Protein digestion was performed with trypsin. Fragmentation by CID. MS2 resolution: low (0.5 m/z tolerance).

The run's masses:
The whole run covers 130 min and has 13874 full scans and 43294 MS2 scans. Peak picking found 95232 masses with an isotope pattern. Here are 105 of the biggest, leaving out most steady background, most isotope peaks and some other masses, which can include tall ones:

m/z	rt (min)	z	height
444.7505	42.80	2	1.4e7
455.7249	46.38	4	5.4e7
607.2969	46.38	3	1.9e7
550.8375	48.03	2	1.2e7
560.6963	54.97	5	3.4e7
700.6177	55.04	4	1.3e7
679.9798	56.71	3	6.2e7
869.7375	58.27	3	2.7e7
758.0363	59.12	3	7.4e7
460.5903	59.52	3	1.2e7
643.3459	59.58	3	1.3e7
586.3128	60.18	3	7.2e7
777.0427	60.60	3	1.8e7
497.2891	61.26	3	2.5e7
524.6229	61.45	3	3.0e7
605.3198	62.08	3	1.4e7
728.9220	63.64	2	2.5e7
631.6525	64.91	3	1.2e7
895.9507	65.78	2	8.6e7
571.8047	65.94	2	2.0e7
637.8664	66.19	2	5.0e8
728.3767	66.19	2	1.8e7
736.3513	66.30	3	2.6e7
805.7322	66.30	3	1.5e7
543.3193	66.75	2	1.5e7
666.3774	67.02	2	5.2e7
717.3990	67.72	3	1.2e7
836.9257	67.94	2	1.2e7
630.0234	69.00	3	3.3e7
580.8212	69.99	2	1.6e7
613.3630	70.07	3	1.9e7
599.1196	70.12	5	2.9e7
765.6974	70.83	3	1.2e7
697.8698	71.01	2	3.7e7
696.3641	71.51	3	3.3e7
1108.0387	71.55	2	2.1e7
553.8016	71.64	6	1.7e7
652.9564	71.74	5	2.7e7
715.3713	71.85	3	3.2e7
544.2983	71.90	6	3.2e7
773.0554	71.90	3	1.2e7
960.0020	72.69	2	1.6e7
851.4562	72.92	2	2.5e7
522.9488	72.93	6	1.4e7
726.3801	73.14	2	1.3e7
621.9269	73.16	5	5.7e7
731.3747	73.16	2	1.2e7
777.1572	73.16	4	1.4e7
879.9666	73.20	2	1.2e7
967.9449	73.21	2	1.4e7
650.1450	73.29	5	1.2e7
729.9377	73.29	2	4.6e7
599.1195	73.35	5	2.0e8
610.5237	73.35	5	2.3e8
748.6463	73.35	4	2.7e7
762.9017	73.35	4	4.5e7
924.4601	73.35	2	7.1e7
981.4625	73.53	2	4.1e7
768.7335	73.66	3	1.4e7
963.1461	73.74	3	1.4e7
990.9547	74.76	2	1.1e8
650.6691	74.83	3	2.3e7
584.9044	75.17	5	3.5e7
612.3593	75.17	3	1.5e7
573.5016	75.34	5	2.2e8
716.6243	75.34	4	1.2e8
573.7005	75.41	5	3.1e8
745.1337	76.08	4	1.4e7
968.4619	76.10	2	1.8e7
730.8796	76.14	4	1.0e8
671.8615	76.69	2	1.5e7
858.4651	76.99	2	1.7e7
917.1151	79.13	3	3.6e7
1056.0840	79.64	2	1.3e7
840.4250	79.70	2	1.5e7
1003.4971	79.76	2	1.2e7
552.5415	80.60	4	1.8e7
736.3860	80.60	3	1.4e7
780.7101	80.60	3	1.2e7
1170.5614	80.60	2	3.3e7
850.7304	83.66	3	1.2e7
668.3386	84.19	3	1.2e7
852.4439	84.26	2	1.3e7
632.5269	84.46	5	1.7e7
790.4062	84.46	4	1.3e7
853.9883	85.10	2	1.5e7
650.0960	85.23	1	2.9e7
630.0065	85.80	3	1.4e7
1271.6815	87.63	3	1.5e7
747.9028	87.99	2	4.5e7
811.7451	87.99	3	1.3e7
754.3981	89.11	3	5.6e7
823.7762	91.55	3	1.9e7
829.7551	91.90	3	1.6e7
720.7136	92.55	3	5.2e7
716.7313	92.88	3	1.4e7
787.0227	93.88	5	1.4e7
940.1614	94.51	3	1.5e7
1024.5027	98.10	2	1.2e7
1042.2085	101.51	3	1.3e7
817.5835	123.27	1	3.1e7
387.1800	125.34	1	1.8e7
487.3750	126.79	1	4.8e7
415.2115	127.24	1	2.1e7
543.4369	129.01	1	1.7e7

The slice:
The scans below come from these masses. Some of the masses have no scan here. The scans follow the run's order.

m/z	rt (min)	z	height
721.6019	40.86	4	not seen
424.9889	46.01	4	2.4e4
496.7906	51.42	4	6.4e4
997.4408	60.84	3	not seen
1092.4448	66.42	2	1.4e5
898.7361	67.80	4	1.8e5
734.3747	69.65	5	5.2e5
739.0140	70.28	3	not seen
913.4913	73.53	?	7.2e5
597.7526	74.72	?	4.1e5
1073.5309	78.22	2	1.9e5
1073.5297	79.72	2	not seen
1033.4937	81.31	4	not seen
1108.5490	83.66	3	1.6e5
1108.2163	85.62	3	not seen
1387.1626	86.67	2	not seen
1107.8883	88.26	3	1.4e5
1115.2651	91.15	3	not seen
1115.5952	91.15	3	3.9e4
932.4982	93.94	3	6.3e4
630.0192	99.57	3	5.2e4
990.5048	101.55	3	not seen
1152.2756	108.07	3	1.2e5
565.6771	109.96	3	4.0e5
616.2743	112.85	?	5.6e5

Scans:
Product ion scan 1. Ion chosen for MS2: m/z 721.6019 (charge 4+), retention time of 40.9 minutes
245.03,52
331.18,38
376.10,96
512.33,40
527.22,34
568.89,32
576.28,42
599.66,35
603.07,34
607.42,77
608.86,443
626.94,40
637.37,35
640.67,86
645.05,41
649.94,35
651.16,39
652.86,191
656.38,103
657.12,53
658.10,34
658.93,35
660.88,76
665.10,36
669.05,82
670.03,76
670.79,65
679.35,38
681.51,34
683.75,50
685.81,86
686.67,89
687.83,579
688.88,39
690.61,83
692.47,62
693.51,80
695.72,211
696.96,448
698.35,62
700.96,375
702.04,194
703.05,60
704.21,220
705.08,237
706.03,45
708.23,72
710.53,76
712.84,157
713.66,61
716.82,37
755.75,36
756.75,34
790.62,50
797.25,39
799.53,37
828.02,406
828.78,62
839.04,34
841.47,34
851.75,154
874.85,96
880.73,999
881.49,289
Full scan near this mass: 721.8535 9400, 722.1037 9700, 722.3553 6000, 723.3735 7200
Annotated peaks: -
Potential peptides: unknown

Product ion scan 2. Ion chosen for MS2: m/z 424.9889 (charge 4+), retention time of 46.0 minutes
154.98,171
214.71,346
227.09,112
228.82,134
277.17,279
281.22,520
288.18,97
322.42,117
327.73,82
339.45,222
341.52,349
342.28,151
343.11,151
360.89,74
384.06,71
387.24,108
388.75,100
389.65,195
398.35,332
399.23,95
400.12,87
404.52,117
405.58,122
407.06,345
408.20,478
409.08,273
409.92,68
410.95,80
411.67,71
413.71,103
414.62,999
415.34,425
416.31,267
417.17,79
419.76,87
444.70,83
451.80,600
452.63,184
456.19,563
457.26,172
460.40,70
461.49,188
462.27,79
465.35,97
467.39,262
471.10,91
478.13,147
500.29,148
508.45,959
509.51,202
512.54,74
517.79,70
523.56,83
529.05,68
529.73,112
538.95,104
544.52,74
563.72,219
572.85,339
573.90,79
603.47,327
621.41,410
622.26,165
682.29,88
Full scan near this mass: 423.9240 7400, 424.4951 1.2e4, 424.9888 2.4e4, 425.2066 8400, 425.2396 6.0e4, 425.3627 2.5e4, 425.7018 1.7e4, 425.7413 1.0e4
Annotated peaks: 227.09 [b2-NH3] | 228.82 [b4^2] | 277.17 [b5^2] | 398.35 [b7^2] | 414.62 [y10^3] | 451.80 [y7^2] | 456.19 [b4] | 457.26 [b4 iso1] | 508.45 [y8^2] | 572.85 [y9^2] | 621.41 [y10^2] | 682.29 [b6]
Potential peptides:
1. SRVLPELEEIREAR (99%)

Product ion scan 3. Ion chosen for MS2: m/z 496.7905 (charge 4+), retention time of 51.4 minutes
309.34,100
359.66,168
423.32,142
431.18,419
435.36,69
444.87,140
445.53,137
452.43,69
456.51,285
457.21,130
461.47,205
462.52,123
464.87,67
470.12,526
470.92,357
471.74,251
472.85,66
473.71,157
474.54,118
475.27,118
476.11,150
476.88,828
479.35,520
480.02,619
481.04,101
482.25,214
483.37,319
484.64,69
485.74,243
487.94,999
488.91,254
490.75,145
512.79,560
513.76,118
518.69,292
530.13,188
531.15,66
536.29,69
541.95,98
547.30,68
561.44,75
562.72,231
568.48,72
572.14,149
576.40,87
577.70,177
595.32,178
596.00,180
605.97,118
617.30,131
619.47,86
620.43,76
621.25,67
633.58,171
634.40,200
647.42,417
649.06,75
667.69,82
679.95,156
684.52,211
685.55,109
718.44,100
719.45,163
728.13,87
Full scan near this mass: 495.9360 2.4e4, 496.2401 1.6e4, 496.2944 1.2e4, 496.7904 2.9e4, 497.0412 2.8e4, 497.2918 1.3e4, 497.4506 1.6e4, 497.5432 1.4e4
Annotated peaks: 431.18 [y3] | 457.21 [b4] | 530.13 [y4] | 531.15 [y4 iso1] | 541.95 [b10^2] | 568.48 [b11-H2O^2] | 595.32 [b5-H2O] | 617.30 [y5] | 684.52 [b13^2] | 718.44 [y6] | 728.13 [b14^2]
Potential peptides:
1. SRVNRLSVLGAITSVQQR (99%)

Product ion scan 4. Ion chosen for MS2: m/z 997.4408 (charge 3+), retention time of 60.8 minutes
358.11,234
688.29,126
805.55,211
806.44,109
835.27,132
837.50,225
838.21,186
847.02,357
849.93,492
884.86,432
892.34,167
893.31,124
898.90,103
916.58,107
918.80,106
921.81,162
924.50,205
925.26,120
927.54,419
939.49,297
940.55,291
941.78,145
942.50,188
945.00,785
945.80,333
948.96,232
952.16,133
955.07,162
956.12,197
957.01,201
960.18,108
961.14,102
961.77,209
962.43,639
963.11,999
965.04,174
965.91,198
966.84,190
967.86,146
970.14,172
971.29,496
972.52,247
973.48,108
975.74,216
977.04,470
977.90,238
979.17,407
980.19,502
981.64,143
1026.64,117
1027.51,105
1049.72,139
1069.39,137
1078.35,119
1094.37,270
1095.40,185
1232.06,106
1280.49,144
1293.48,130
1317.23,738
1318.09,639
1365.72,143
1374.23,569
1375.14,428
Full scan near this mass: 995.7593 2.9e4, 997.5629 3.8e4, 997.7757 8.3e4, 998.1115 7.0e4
Annotated peaks: 358.11 [y3] | 688.29 [y6] | 835.27 [y7] | 847.02 [b14-H2O^2] | 892.34 [y8] | 898.90 [y16^2] | 916.58 [y23^3] | 948.96 [b15^2] | 977.04 [y17^2] | 979.17 [y9] | 1026.64 [y18^2] | 1049.72 [b17^2] | 1069.39 [b18-H2O^2] | 1078.35 [b18^2] | 1094.37 [y10] | 1095.40 [y10 iso1] | 1232.06 [b20^2] | 1280.49 [y11] | 1293.48 [b10] | 1317.23 [b22^2] | 1374.23 [y23^2 or b23^2]
Potential peptides:
1. [Carbamidomethyl]-ADQC[Carbamidomethyl]YEDVRVSQTTWDSGFC[Carbamidomethyl]AVNPK (15%)
2. ADQC[Carbamidomethyl]YE[Carbamidomethyl]DVRVSQTTWDSGFC[Carbamidomethyl]AVNPK (15%)
3. AD[Carbamidomethyl]QC[Carbamidomethyl]YEDVRVSQTTWDSGFC[Carbamidomethyl]AVNPK (15%)
4. ADQC[Carbamidomethyl]YED[Carbamidomethyl]VRVSQTTWDSGFC[Carbamidomethyl]AVNPK (10%)
Positional isomers that this scan does not fully resolve.

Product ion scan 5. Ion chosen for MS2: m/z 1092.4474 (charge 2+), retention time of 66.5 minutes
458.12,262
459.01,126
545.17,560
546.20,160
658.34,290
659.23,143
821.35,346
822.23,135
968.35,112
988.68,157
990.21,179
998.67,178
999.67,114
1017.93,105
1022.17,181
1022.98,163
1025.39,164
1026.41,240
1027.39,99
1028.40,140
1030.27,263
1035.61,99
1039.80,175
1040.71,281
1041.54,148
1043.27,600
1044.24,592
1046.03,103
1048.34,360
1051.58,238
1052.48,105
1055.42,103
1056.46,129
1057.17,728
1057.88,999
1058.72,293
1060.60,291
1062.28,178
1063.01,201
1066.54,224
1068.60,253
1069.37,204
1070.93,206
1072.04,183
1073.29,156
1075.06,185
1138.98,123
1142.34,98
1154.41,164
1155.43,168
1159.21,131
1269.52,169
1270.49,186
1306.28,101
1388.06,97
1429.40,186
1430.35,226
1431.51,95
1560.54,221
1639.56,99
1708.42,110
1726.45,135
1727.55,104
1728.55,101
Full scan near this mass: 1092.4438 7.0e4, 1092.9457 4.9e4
Annotated peaks: 458.12 [y4] | 545.17 [y5] | 546.20 [y5 iso1] | 658.34 [y6] | 659.23 [y6 iso1] | 821.35 [y7] | 822.23 [y7 iso1] | 968.35 [y8] | 1025.39 [y9] | 1030.27 [b8] | 1142.34 [b9-NH3] | 1154.41 [y10] | 1159.21 [b9] | 1269.52 [y11] | 1429.40 [y12] | 1560.54 [y13] | 1639.56 [b13] | 1726.45 [b14] | 1727.55 [b14 iso1]
Potential peptides:
1. STC[Carbamidomethyl]QFMC[Carbamidomethyl]DEGFYLSGPER (99%)

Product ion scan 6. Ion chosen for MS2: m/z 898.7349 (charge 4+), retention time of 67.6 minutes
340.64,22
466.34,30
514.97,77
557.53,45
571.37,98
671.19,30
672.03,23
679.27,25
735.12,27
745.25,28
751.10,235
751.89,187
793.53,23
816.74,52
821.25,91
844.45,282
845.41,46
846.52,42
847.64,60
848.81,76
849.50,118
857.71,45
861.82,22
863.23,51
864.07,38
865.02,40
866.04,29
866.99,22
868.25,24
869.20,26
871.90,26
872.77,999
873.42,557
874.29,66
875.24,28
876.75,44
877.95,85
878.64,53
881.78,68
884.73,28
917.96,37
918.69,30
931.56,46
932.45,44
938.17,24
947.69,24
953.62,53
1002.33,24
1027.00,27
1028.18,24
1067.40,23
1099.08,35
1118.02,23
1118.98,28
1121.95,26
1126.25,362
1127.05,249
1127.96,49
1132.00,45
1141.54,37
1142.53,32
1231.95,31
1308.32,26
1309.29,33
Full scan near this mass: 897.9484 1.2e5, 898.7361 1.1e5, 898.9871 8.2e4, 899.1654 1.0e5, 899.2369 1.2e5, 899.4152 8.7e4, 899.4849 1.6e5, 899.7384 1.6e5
Annotated peaks: 571.37 [b6-H2O] | 751.10 [y20^3] | 821.25 [y22^3] | 844.45 [b17^2] | 872.77 [y24^3] | 953.62 [y17^2] | 1027.00 [y18^2] | 1126.25 [y20^2] | 1308.32 [y24^2]
Potential peptides:
1. LSPPPPPPPPPGPLPTFAPVINAEPQRPLEQESK (90%)

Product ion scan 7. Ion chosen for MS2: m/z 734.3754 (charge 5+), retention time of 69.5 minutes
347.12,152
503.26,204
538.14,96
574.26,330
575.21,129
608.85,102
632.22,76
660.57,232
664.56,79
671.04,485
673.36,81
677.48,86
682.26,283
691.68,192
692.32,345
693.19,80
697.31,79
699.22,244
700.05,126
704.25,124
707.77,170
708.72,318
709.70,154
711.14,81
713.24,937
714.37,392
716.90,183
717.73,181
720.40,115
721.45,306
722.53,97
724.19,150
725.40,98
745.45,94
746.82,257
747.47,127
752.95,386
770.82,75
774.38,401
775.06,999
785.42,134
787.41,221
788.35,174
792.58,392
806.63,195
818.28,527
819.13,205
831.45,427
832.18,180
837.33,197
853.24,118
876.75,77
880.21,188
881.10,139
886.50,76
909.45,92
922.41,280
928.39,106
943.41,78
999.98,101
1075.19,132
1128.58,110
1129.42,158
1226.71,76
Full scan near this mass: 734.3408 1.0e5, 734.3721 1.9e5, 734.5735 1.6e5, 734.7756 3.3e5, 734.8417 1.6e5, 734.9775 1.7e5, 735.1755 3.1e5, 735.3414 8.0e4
Annotated peaks: 347.12 [y3] | 503.26 [y5] | 574.26 [y6] | 575.21 [y6 iso1] | 608.85 [y12^2] | 673.36 [y7] | 708.72 [y21^3] | 752.95 [b21^3] | 787.41 [y8] | 818.28 [b23^3] | 837.33 [b15^2] | 886.50 [y9] | 928.39 [b26^3] | 943.41 [y10] | 1128.58 [b21^2] | 1226.71 [b23^2]
Potential peptides:
1. [Carbamidomethyl]-LGVHALSC[Carbamidomethyl]HGWVLGEHGDSSVPVWSGVNVAGVSLK (20%)
2. LGVHALSC[Carbamidomethyl]H[Carbamidomethyl]GWVLGEHGDSSVPVWSGVNVAGVSLK (5%)
3. LGVH[Carbamidomethyl]ALSC[Carbamidomethyl]HGWVLGEHGDSSVPVWSGVNVAGVSLK (5%)
Positional isomers that this scan does not fully resolve.

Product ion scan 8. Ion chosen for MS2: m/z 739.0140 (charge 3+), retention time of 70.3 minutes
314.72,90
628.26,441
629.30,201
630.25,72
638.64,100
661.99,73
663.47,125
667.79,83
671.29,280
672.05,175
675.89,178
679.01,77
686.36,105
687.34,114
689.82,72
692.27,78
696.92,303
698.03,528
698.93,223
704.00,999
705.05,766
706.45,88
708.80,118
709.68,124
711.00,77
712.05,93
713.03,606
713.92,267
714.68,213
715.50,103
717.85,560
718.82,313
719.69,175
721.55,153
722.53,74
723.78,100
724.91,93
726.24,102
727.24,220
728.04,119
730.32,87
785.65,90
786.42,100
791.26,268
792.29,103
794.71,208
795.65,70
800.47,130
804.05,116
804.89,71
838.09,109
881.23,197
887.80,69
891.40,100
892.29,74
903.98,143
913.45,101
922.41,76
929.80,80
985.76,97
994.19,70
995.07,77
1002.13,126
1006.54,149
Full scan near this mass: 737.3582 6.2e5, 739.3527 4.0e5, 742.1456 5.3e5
Annotated peaks: 692.27 [b6] | 711.00 [b13^2] | 712.05 [y12^2] | 887.80 [y15^2] | 903.98 [b16^2] | 985.76 [b17^2]
Potential peptides:
1. VDQVLHTQTDADPAE[Carbamidomethyl]EYAR (15%)
2. VDQVLHTQTDADPAEE[Carbamidomethyl]YAR (15%)
Positional isomers that this scan does not fully resolve.

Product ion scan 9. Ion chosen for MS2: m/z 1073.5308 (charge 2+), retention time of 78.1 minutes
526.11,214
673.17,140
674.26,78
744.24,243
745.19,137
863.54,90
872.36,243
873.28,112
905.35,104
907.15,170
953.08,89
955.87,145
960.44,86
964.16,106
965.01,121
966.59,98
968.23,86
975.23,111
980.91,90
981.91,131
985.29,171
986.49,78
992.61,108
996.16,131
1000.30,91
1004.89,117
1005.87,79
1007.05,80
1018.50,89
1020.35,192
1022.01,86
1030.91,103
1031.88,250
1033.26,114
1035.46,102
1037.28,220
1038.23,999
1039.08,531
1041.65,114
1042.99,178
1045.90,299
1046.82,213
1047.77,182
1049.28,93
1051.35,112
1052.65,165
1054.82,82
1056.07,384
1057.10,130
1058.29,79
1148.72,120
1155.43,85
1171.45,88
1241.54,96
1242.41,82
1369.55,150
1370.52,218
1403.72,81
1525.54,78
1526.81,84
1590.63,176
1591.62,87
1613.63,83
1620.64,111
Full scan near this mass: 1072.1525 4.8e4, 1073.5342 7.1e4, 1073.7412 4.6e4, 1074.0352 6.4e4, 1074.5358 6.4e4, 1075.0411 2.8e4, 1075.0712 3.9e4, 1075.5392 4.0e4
Annotated peaks: 526.11 [y4] | 673.17 [y5] | 674.26 [y5 iso1] | 744.24 [y6] | 745.19 [y6 iso1] | 872.36 [y7] | 873.28 [y7 iso1] | 905.35 [b9] | 985.29 [y8] | 1033.26 [b10] | 1241.54 [y10] | 1242.41 [y10 iso1] | 1370.52 [y11] | 1613.63 [y14] | 1620.64 [b15]
Potential peptides:
1. FANSLSGVQ[Deamidated]QQLQAFSTYR (55%)
2. FAN[Deamidated]SLSGVQQQLQAFSTYR (30%)
3. FANSLSGVQQ[Deamidated]QLQAFSTYR (5%)
Positional isomers that this scan does not fully resolve.

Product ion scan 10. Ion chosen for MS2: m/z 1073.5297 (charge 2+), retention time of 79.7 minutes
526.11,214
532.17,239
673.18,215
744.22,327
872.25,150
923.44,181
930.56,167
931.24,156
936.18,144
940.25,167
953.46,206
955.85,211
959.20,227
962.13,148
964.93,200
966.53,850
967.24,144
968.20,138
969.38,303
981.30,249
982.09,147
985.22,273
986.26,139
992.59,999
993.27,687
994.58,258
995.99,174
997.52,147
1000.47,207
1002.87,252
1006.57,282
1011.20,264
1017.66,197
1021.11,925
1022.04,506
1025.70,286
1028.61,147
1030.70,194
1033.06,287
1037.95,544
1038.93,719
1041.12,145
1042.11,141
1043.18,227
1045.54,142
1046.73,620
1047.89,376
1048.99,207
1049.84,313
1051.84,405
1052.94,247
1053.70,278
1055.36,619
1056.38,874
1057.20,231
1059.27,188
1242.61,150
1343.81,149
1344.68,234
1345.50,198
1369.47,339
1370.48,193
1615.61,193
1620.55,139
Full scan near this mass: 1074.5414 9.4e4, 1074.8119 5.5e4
Annotated peaks: 526.11 [y4] | 673.18 [y5] | 744.22 [y6] | 872.25 [y7] | 967.24 [y8-H2O] | 985.22 [y8] | 986.26 [y8 iso1] | 1242.61 [y10] | 1620.55 [b15]
Potential peptides:
1. FANSLSGVQQ[Deamidated]QLQAFSTYR (30%)
2. FANSLSGVQQQ[Deamidated]LQAFSTYR (15%)
Positional isomers that this scan does not fully resolve.

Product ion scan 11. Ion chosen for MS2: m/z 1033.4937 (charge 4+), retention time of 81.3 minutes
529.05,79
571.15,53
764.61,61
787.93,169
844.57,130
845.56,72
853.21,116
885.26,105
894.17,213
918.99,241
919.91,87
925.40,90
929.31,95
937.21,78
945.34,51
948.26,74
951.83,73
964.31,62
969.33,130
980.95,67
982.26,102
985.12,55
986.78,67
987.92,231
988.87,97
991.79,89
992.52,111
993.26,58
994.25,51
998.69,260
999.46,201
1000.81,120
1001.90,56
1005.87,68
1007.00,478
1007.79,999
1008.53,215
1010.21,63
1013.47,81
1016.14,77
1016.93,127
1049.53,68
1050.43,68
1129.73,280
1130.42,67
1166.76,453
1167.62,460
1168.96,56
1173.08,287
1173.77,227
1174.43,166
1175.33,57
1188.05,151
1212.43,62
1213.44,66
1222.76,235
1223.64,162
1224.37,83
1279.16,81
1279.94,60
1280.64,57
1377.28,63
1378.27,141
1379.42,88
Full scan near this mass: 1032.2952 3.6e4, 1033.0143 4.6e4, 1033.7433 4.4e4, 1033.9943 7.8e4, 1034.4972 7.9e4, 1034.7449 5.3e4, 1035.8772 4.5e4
Annotated peaks: 571.15 [b5] | 787.93 [b15^2] | 844.57 [b16^2] | 853.21 [b8] | 894.17 [b17^2] | 937.21 [b18^2] | 991.79 [y17^2] | 1008.53 [b19-H2O^2] | 1049.53 [y18^2] | 1129.73 [y19^2] | 1173.08 [y20^2] | 1222.76 [y21^2] | 1279.16 [y22^2] | 1377.28 [y24^2]
Potential peptides:
1. [Gln->pyro-Glu]-QAFLQGPKPGQQDPVLVSC[Carbamidomethyl]DGSASC[Carbamidomethyl]TVVEC[Carbamidomethyl]ELREMVR (90%)

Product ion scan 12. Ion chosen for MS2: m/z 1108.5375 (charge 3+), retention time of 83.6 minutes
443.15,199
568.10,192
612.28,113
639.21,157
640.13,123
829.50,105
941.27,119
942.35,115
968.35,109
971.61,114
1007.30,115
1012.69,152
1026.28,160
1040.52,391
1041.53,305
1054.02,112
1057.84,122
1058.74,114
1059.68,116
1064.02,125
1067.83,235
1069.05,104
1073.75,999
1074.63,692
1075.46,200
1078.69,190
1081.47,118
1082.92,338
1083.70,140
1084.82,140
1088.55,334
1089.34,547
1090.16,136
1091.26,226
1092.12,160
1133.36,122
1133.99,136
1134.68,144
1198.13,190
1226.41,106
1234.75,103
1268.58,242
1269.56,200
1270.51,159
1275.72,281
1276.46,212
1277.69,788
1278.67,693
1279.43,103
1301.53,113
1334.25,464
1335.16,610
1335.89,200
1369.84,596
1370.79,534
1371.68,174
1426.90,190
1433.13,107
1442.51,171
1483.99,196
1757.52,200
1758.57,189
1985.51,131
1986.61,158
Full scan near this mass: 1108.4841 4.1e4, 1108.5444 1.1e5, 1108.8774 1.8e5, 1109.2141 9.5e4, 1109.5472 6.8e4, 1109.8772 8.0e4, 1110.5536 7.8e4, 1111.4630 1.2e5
Annotated peaks: 612.28 [y6] | 639.21 [b7-H2O] | 968.35 [y9] | 1040.52 [y19^2] | 1081.47 [y10] | 1133.99 [y20^2] | 1268.58 [y22-H2O^2] | 1277.69 [y22^2] | 1301.53 [b12] | 1334.25 [y23^2] | 1369.84 [y24^2]
Potential peptides:
1. ETGANLAIC[Carbamidomethyl]QWGFDDEANHLLLQN[Deamidated]GLPAVR (35%)

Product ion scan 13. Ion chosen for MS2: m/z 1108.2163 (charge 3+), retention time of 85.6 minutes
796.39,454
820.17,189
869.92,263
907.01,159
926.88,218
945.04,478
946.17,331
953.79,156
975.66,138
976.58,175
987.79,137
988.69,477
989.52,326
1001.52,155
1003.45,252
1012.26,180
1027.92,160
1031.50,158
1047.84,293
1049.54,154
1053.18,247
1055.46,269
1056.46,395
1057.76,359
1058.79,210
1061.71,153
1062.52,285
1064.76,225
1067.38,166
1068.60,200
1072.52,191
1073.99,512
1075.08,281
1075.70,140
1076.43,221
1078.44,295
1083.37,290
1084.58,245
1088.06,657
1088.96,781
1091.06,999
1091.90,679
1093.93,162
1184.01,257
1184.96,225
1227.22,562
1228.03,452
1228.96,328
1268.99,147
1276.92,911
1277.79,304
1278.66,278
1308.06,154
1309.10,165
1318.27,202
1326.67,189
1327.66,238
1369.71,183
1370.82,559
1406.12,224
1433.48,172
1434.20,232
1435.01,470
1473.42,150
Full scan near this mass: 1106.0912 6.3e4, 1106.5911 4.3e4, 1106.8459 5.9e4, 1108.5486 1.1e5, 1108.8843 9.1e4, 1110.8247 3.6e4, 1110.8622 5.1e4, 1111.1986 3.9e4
Annotated peaks: 1227.22 [y20^2] | 1276.92 [y21^2] | 1369.71 [y23^2]
Potential peptides:
1. TGQGLGASVVSWNDVIVAC[Carbamidomethyl]APWQHWN[Deamidated]VLEK (35%)
2. TGQGLGASVVSWNDVIVAC[Carbamidomethyl]APWQ[Deamidated]HWNVLEK (20%)
3. TGQGLGASVVSWN[Deamidated]DVIVAC[Carbamidomethyl]APWQHWNVLEK (10%)
Positional isomers that this scan does not fully resolve.

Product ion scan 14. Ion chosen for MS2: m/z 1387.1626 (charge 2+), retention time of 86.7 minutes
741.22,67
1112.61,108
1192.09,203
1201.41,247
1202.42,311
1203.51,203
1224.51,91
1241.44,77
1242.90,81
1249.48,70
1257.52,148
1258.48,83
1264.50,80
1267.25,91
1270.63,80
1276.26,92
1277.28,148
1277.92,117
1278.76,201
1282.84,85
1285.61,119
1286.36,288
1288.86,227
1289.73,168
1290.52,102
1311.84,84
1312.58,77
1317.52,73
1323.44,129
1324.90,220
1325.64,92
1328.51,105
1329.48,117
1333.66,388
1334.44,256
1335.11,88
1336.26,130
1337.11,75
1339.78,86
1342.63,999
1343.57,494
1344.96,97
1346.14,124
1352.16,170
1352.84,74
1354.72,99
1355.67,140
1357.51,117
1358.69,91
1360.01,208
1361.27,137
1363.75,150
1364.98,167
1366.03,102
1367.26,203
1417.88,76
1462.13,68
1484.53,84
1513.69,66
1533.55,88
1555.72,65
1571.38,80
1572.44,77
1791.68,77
Annotated peaks: 741.22 [b7] | 1112.61 [b10] | 1201.41 [y11] | 1224.51 [b11-NH3] | 1241.44 [b11] | 1270.63 [y12-H2O] | 1288.86 [y12] | 1289.73 [y12 iso1] | 1333.66 [b24-H2O^2] | 1342.63 [b24^2 or y24-H2O^2] | 1417.88 [y13] | 1555.72 [b14-NH3]
Potential peptides:
1. AIEQADLLQ[Deamidated]EEDESPRSVLEEMGLA (25%)
2. AIEQ[Deamidated]ADLLQEEDESPRSVLEEMGLA (10%)
Positional isomers that this scan does not fully resolve.

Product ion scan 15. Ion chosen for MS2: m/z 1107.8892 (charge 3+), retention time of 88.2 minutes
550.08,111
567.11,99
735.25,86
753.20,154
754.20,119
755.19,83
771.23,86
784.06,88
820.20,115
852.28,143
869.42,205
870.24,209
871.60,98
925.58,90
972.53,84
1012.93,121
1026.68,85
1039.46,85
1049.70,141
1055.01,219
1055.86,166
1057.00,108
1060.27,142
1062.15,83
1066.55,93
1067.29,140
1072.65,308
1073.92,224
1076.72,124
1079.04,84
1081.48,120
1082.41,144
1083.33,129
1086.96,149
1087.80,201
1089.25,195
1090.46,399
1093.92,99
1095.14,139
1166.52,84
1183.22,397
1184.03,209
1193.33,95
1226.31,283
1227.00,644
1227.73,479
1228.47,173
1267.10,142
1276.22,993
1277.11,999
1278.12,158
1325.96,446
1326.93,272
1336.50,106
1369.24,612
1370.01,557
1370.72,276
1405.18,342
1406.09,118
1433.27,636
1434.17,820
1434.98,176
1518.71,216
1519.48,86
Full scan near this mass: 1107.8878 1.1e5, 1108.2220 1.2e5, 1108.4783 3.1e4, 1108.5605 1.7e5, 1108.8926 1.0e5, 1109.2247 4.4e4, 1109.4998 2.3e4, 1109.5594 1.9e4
Annotated peaks: 925.58 [y7] | 1090.46 [y18^2] | 1183.22 [y19^2] | 1227.00 [y20^2] | 1276.22 [y21^2] | 1325.96 [y22^2] | 1336.50 [y10] | 1369.24 [y23^2] | 1405.18 [y24^2] | 1433.27 [y25^2] | 1518.71 [y27^2]
Potential peptides:
1. TGQGLGASVVSWNDVIVAC[Carbamidomethyl]APWQHWNVLEK (90%)

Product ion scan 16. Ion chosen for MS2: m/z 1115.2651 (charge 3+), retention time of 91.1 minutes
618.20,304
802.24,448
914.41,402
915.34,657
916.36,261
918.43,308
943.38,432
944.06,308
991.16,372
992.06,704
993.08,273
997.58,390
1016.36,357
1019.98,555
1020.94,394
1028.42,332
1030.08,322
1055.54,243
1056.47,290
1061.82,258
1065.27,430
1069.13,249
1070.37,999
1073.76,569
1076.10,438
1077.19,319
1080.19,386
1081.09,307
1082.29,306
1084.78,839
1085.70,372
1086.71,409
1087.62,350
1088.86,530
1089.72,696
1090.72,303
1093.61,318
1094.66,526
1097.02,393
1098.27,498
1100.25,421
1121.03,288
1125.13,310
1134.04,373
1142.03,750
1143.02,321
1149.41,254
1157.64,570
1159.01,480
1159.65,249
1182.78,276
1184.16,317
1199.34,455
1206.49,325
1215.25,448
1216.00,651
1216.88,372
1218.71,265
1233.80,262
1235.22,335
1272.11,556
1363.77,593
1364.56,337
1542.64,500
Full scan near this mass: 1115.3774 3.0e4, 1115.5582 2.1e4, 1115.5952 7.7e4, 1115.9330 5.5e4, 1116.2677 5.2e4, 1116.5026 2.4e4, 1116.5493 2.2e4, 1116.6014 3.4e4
Annotated peaks: 618.20 [b5] | 802.24 [y7] | 914.41 [b8] | 915.34 [y8] | 916.36 [y8 iso1] | 918.43 [b17^2] | 1028.42 [y9] | 1073.76 [b19^2] | 1149.41 [b21-H2O^2] | 1215.25 [b22^2] | 1216.00 [y22^2] | 1272.11 [b23^2] | 1363.77 [y25^2] | 1542.64 [b28^2]
Potential peptides:
1. RFQSVPAQPGQTSPLLQYFGILLDQGQLNK (90%)

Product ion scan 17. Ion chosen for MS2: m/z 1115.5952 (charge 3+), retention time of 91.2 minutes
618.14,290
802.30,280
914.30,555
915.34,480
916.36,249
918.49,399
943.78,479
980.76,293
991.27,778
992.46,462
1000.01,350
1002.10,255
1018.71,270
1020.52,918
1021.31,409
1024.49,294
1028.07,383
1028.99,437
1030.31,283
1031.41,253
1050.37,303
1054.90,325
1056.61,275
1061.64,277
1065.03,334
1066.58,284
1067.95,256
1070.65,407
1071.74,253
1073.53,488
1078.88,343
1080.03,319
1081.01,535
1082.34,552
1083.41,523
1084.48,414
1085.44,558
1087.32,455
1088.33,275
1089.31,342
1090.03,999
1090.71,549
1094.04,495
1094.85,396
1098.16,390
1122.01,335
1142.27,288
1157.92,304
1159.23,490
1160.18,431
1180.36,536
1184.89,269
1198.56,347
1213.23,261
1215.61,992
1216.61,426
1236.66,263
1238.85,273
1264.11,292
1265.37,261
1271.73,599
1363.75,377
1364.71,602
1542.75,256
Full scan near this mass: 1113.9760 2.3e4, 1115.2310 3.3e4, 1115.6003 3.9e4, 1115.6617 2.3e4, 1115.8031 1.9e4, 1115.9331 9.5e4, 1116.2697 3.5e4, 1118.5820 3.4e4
Annotated peaks: 618.14 [b5] | 802.30 [y7] | 914.30 [b8] | 918.49 [b17^2] | 980.76 [y17^2] | 1000.01 [b18^2] | 1024.49 [y18^2] | 1073.53 [b19^2] | 1198.56 [y11] | 1215.61 [y22^2 or b22^2] | 1271.73 [b23^2] | 1363.75 [y25^2] | 1542.75 [b28^2]
Potential peptides:
1. RFQSVPAQPGQTSPLLQYFGILLDQGQLNK via the M+1 peak (45%)
2. RFQSVPAQPGQTSPLLQ[Deamidated]YFGILLDQGQLNK (10%)

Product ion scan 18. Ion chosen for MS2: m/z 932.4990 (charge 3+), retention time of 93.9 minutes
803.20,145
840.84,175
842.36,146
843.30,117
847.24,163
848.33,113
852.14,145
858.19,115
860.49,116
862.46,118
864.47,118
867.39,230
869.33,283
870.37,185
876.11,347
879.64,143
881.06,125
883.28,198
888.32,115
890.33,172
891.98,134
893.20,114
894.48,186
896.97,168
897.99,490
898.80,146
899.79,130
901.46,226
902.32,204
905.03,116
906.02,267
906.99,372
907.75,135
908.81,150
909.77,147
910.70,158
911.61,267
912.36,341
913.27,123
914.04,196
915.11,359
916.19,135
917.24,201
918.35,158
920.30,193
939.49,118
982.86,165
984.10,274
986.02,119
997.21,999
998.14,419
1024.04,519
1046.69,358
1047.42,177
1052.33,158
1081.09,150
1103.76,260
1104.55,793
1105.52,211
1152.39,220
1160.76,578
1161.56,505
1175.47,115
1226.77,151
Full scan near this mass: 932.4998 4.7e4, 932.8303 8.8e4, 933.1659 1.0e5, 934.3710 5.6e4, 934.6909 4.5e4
Annotated peaks: 876.11 [y24^3] | 939.49 [y17^2] | 997.21 [y18^2] | 1046.69 [y19^2] | 1104.55 [y20^2] | 1160.76 [y21^2]
Potential peptides:
1. GISSMLDVN[Deamidated]GLFSLAHITQLVLSHNK (45%)

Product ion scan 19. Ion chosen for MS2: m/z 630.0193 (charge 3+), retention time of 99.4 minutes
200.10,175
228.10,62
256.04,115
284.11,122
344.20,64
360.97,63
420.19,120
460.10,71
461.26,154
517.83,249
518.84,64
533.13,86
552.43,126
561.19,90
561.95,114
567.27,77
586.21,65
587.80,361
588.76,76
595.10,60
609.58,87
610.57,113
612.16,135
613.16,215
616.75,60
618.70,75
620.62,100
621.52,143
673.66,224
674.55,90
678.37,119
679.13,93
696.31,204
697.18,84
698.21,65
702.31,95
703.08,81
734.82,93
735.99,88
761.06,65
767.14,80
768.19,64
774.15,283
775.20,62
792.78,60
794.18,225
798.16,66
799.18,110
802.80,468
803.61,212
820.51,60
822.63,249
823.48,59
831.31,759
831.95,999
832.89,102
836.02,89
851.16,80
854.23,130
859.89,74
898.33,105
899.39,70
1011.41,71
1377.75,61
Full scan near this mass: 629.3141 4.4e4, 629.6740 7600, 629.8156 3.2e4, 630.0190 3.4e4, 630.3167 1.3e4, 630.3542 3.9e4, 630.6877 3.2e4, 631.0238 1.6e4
Annotated peaks: 200.10 [y2-H2O] | 256.04 [a2] | 284.11 [b2] | 420.19 [y4] | 461.26 [b8^2] | 517.83 [b9^2] | 533.13 [y5] | 552.43 [b10-H2O^2] | 561.19 [b10^2] | 587.80 [b11-H2O^2] | 678.37 [b12^2 or y6-H2O] | 696.31 [y6] | 697.18 [y6 iso1] | 734.82 [b13^2] | 767.14 [y7] | 802.80 [y15^2] | 836.02 [b15^2] | 854.23 [y8] | 859.89 [y16^2]
Potential peptides:
1. [Carbamidomethyl]-LLPVLQEALSAYLDSAK (35%)

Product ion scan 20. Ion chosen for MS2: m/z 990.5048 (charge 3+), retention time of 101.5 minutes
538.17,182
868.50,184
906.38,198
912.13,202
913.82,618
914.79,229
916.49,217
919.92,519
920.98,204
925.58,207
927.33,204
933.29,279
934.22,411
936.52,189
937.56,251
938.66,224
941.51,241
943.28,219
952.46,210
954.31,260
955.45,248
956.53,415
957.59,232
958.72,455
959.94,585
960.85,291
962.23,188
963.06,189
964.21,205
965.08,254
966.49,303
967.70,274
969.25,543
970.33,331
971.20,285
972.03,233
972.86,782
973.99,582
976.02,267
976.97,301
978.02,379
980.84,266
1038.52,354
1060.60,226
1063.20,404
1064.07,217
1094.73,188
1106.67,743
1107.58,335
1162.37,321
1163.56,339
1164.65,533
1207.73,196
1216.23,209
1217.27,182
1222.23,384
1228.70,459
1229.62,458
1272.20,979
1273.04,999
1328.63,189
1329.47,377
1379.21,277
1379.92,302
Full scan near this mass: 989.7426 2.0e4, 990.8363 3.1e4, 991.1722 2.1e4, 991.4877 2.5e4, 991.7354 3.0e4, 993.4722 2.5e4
Annotated peaks: 538.17 [y4] | 868.50 [y15^2] | 919.92 [y24^3] | 933.29 [y16^2] | 1063.20 [y18^2] | 1106.67 [y19^2] | 1207.73 [b22-H2O^2] | 1228.70 [y21^2] | 1272.20 [y22^2] | 1328.63 [y23^2] | 1379.21 [y24^2]
Potential peptides:
1. VLTLSEDSPYETLH[Carbamidomethyl]SFISNAVAPFFK (35%)

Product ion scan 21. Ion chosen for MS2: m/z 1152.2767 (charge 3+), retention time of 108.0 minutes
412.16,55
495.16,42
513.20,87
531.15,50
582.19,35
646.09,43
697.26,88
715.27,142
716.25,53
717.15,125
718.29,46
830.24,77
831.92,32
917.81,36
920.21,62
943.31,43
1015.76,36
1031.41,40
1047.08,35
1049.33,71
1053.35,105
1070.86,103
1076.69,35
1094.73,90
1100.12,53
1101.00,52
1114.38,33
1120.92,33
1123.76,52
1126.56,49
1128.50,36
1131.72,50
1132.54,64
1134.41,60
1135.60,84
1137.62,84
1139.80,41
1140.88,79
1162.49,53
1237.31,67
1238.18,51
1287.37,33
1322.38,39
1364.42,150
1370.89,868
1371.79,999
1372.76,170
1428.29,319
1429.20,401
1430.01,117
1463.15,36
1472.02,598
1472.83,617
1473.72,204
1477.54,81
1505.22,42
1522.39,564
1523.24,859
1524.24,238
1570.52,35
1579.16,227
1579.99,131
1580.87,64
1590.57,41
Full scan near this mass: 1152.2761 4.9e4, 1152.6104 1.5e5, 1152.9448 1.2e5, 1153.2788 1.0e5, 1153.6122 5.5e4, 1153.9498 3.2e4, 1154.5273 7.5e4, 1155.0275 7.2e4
Annotated peaks: -
Potential peptides: unassigned

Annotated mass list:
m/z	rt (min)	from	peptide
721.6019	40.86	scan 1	unknown
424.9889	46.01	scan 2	SRVLPELEEIREAR
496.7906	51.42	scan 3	SRVNRLSVLGAITSVQQR
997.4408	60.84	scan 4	[Carbamidomethyl]-ADQC[Carbamidomethyl]YEDVRVSQTTWDSGFC[Carbamidomethyl]AVNPK (only a guess)
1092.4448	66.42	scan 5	STC[Carbamidomethyl]QFMC[Carbamidomethyl]DEGFYLSGPER
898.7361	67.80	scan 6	LSPPPPPPPPPGPLPTFAPVINAEPQRPLEQESK
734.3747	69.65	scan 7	[Carbamidomethyl]-LGVHALSC[Carbamidomethyl]HGWVLGEHGDSSVPVWSGVNVAGVSLK (only a guess)
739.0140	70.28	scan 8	VDQVLHTQTDADPAE[Carbamidomethyl]EYAR (only a guess)
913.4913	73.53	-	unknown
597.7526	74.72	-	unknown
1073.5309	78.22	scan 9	FANSLSGVQ[Deamidated]QQLQAFSTYR (site uncertain)
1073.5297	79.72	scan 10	FANSLSGVQQ[Deamidated]QLQAFSTYR (only a guess)
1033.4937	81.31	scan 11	[Gln->pyro-Glu]-QAFLQGPKPGQQDPVLVSC[Carbamidomethyl]DGSASC[Carbamidomethyl]TVVEC[Carbamidomethyl]ELREMVR
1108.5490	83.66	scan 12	ETGANLAIC[Carbamidomethyl]QWGFDDEANHLLLQN[Deamidated]GLPAVR (only a guess)
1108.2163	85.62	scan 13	TGQGLGASVVSWNDVIVAC[Carbamidomethyl]APWQHWN[Deamidated]VLEK (only a guess)
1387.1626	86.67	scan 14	AIEQADLLQ[Deamidated]EEDESPRSVLEEMGLA (only a guess)
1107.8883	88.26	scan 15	TGQGLGASVVSWNDVIVAC[Carbamidomethyl]APWQHWNVLEK
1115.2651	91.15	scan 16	RFQSVPAQPGQTSPLLQYFGILLDQGQLNK
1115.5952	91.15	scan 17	RFQSVPAQPGQTSPLLQYFGILLDQGQLNK via the M+1 peak (only a guess)
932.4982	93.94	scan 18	GISSMLDVN[Deamidated]GLFSLAHITQLVLSHNK (only a guess)
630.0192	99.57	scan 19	[Carbamidomethyl]-LLPVLQEALSAYLDSAK (only a guess)
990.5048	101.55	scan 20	VLTLSEDSPYETLH[Carbamidomethyl]SFISNAVAPFFK (only a guess)
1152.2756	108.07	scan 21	unknown
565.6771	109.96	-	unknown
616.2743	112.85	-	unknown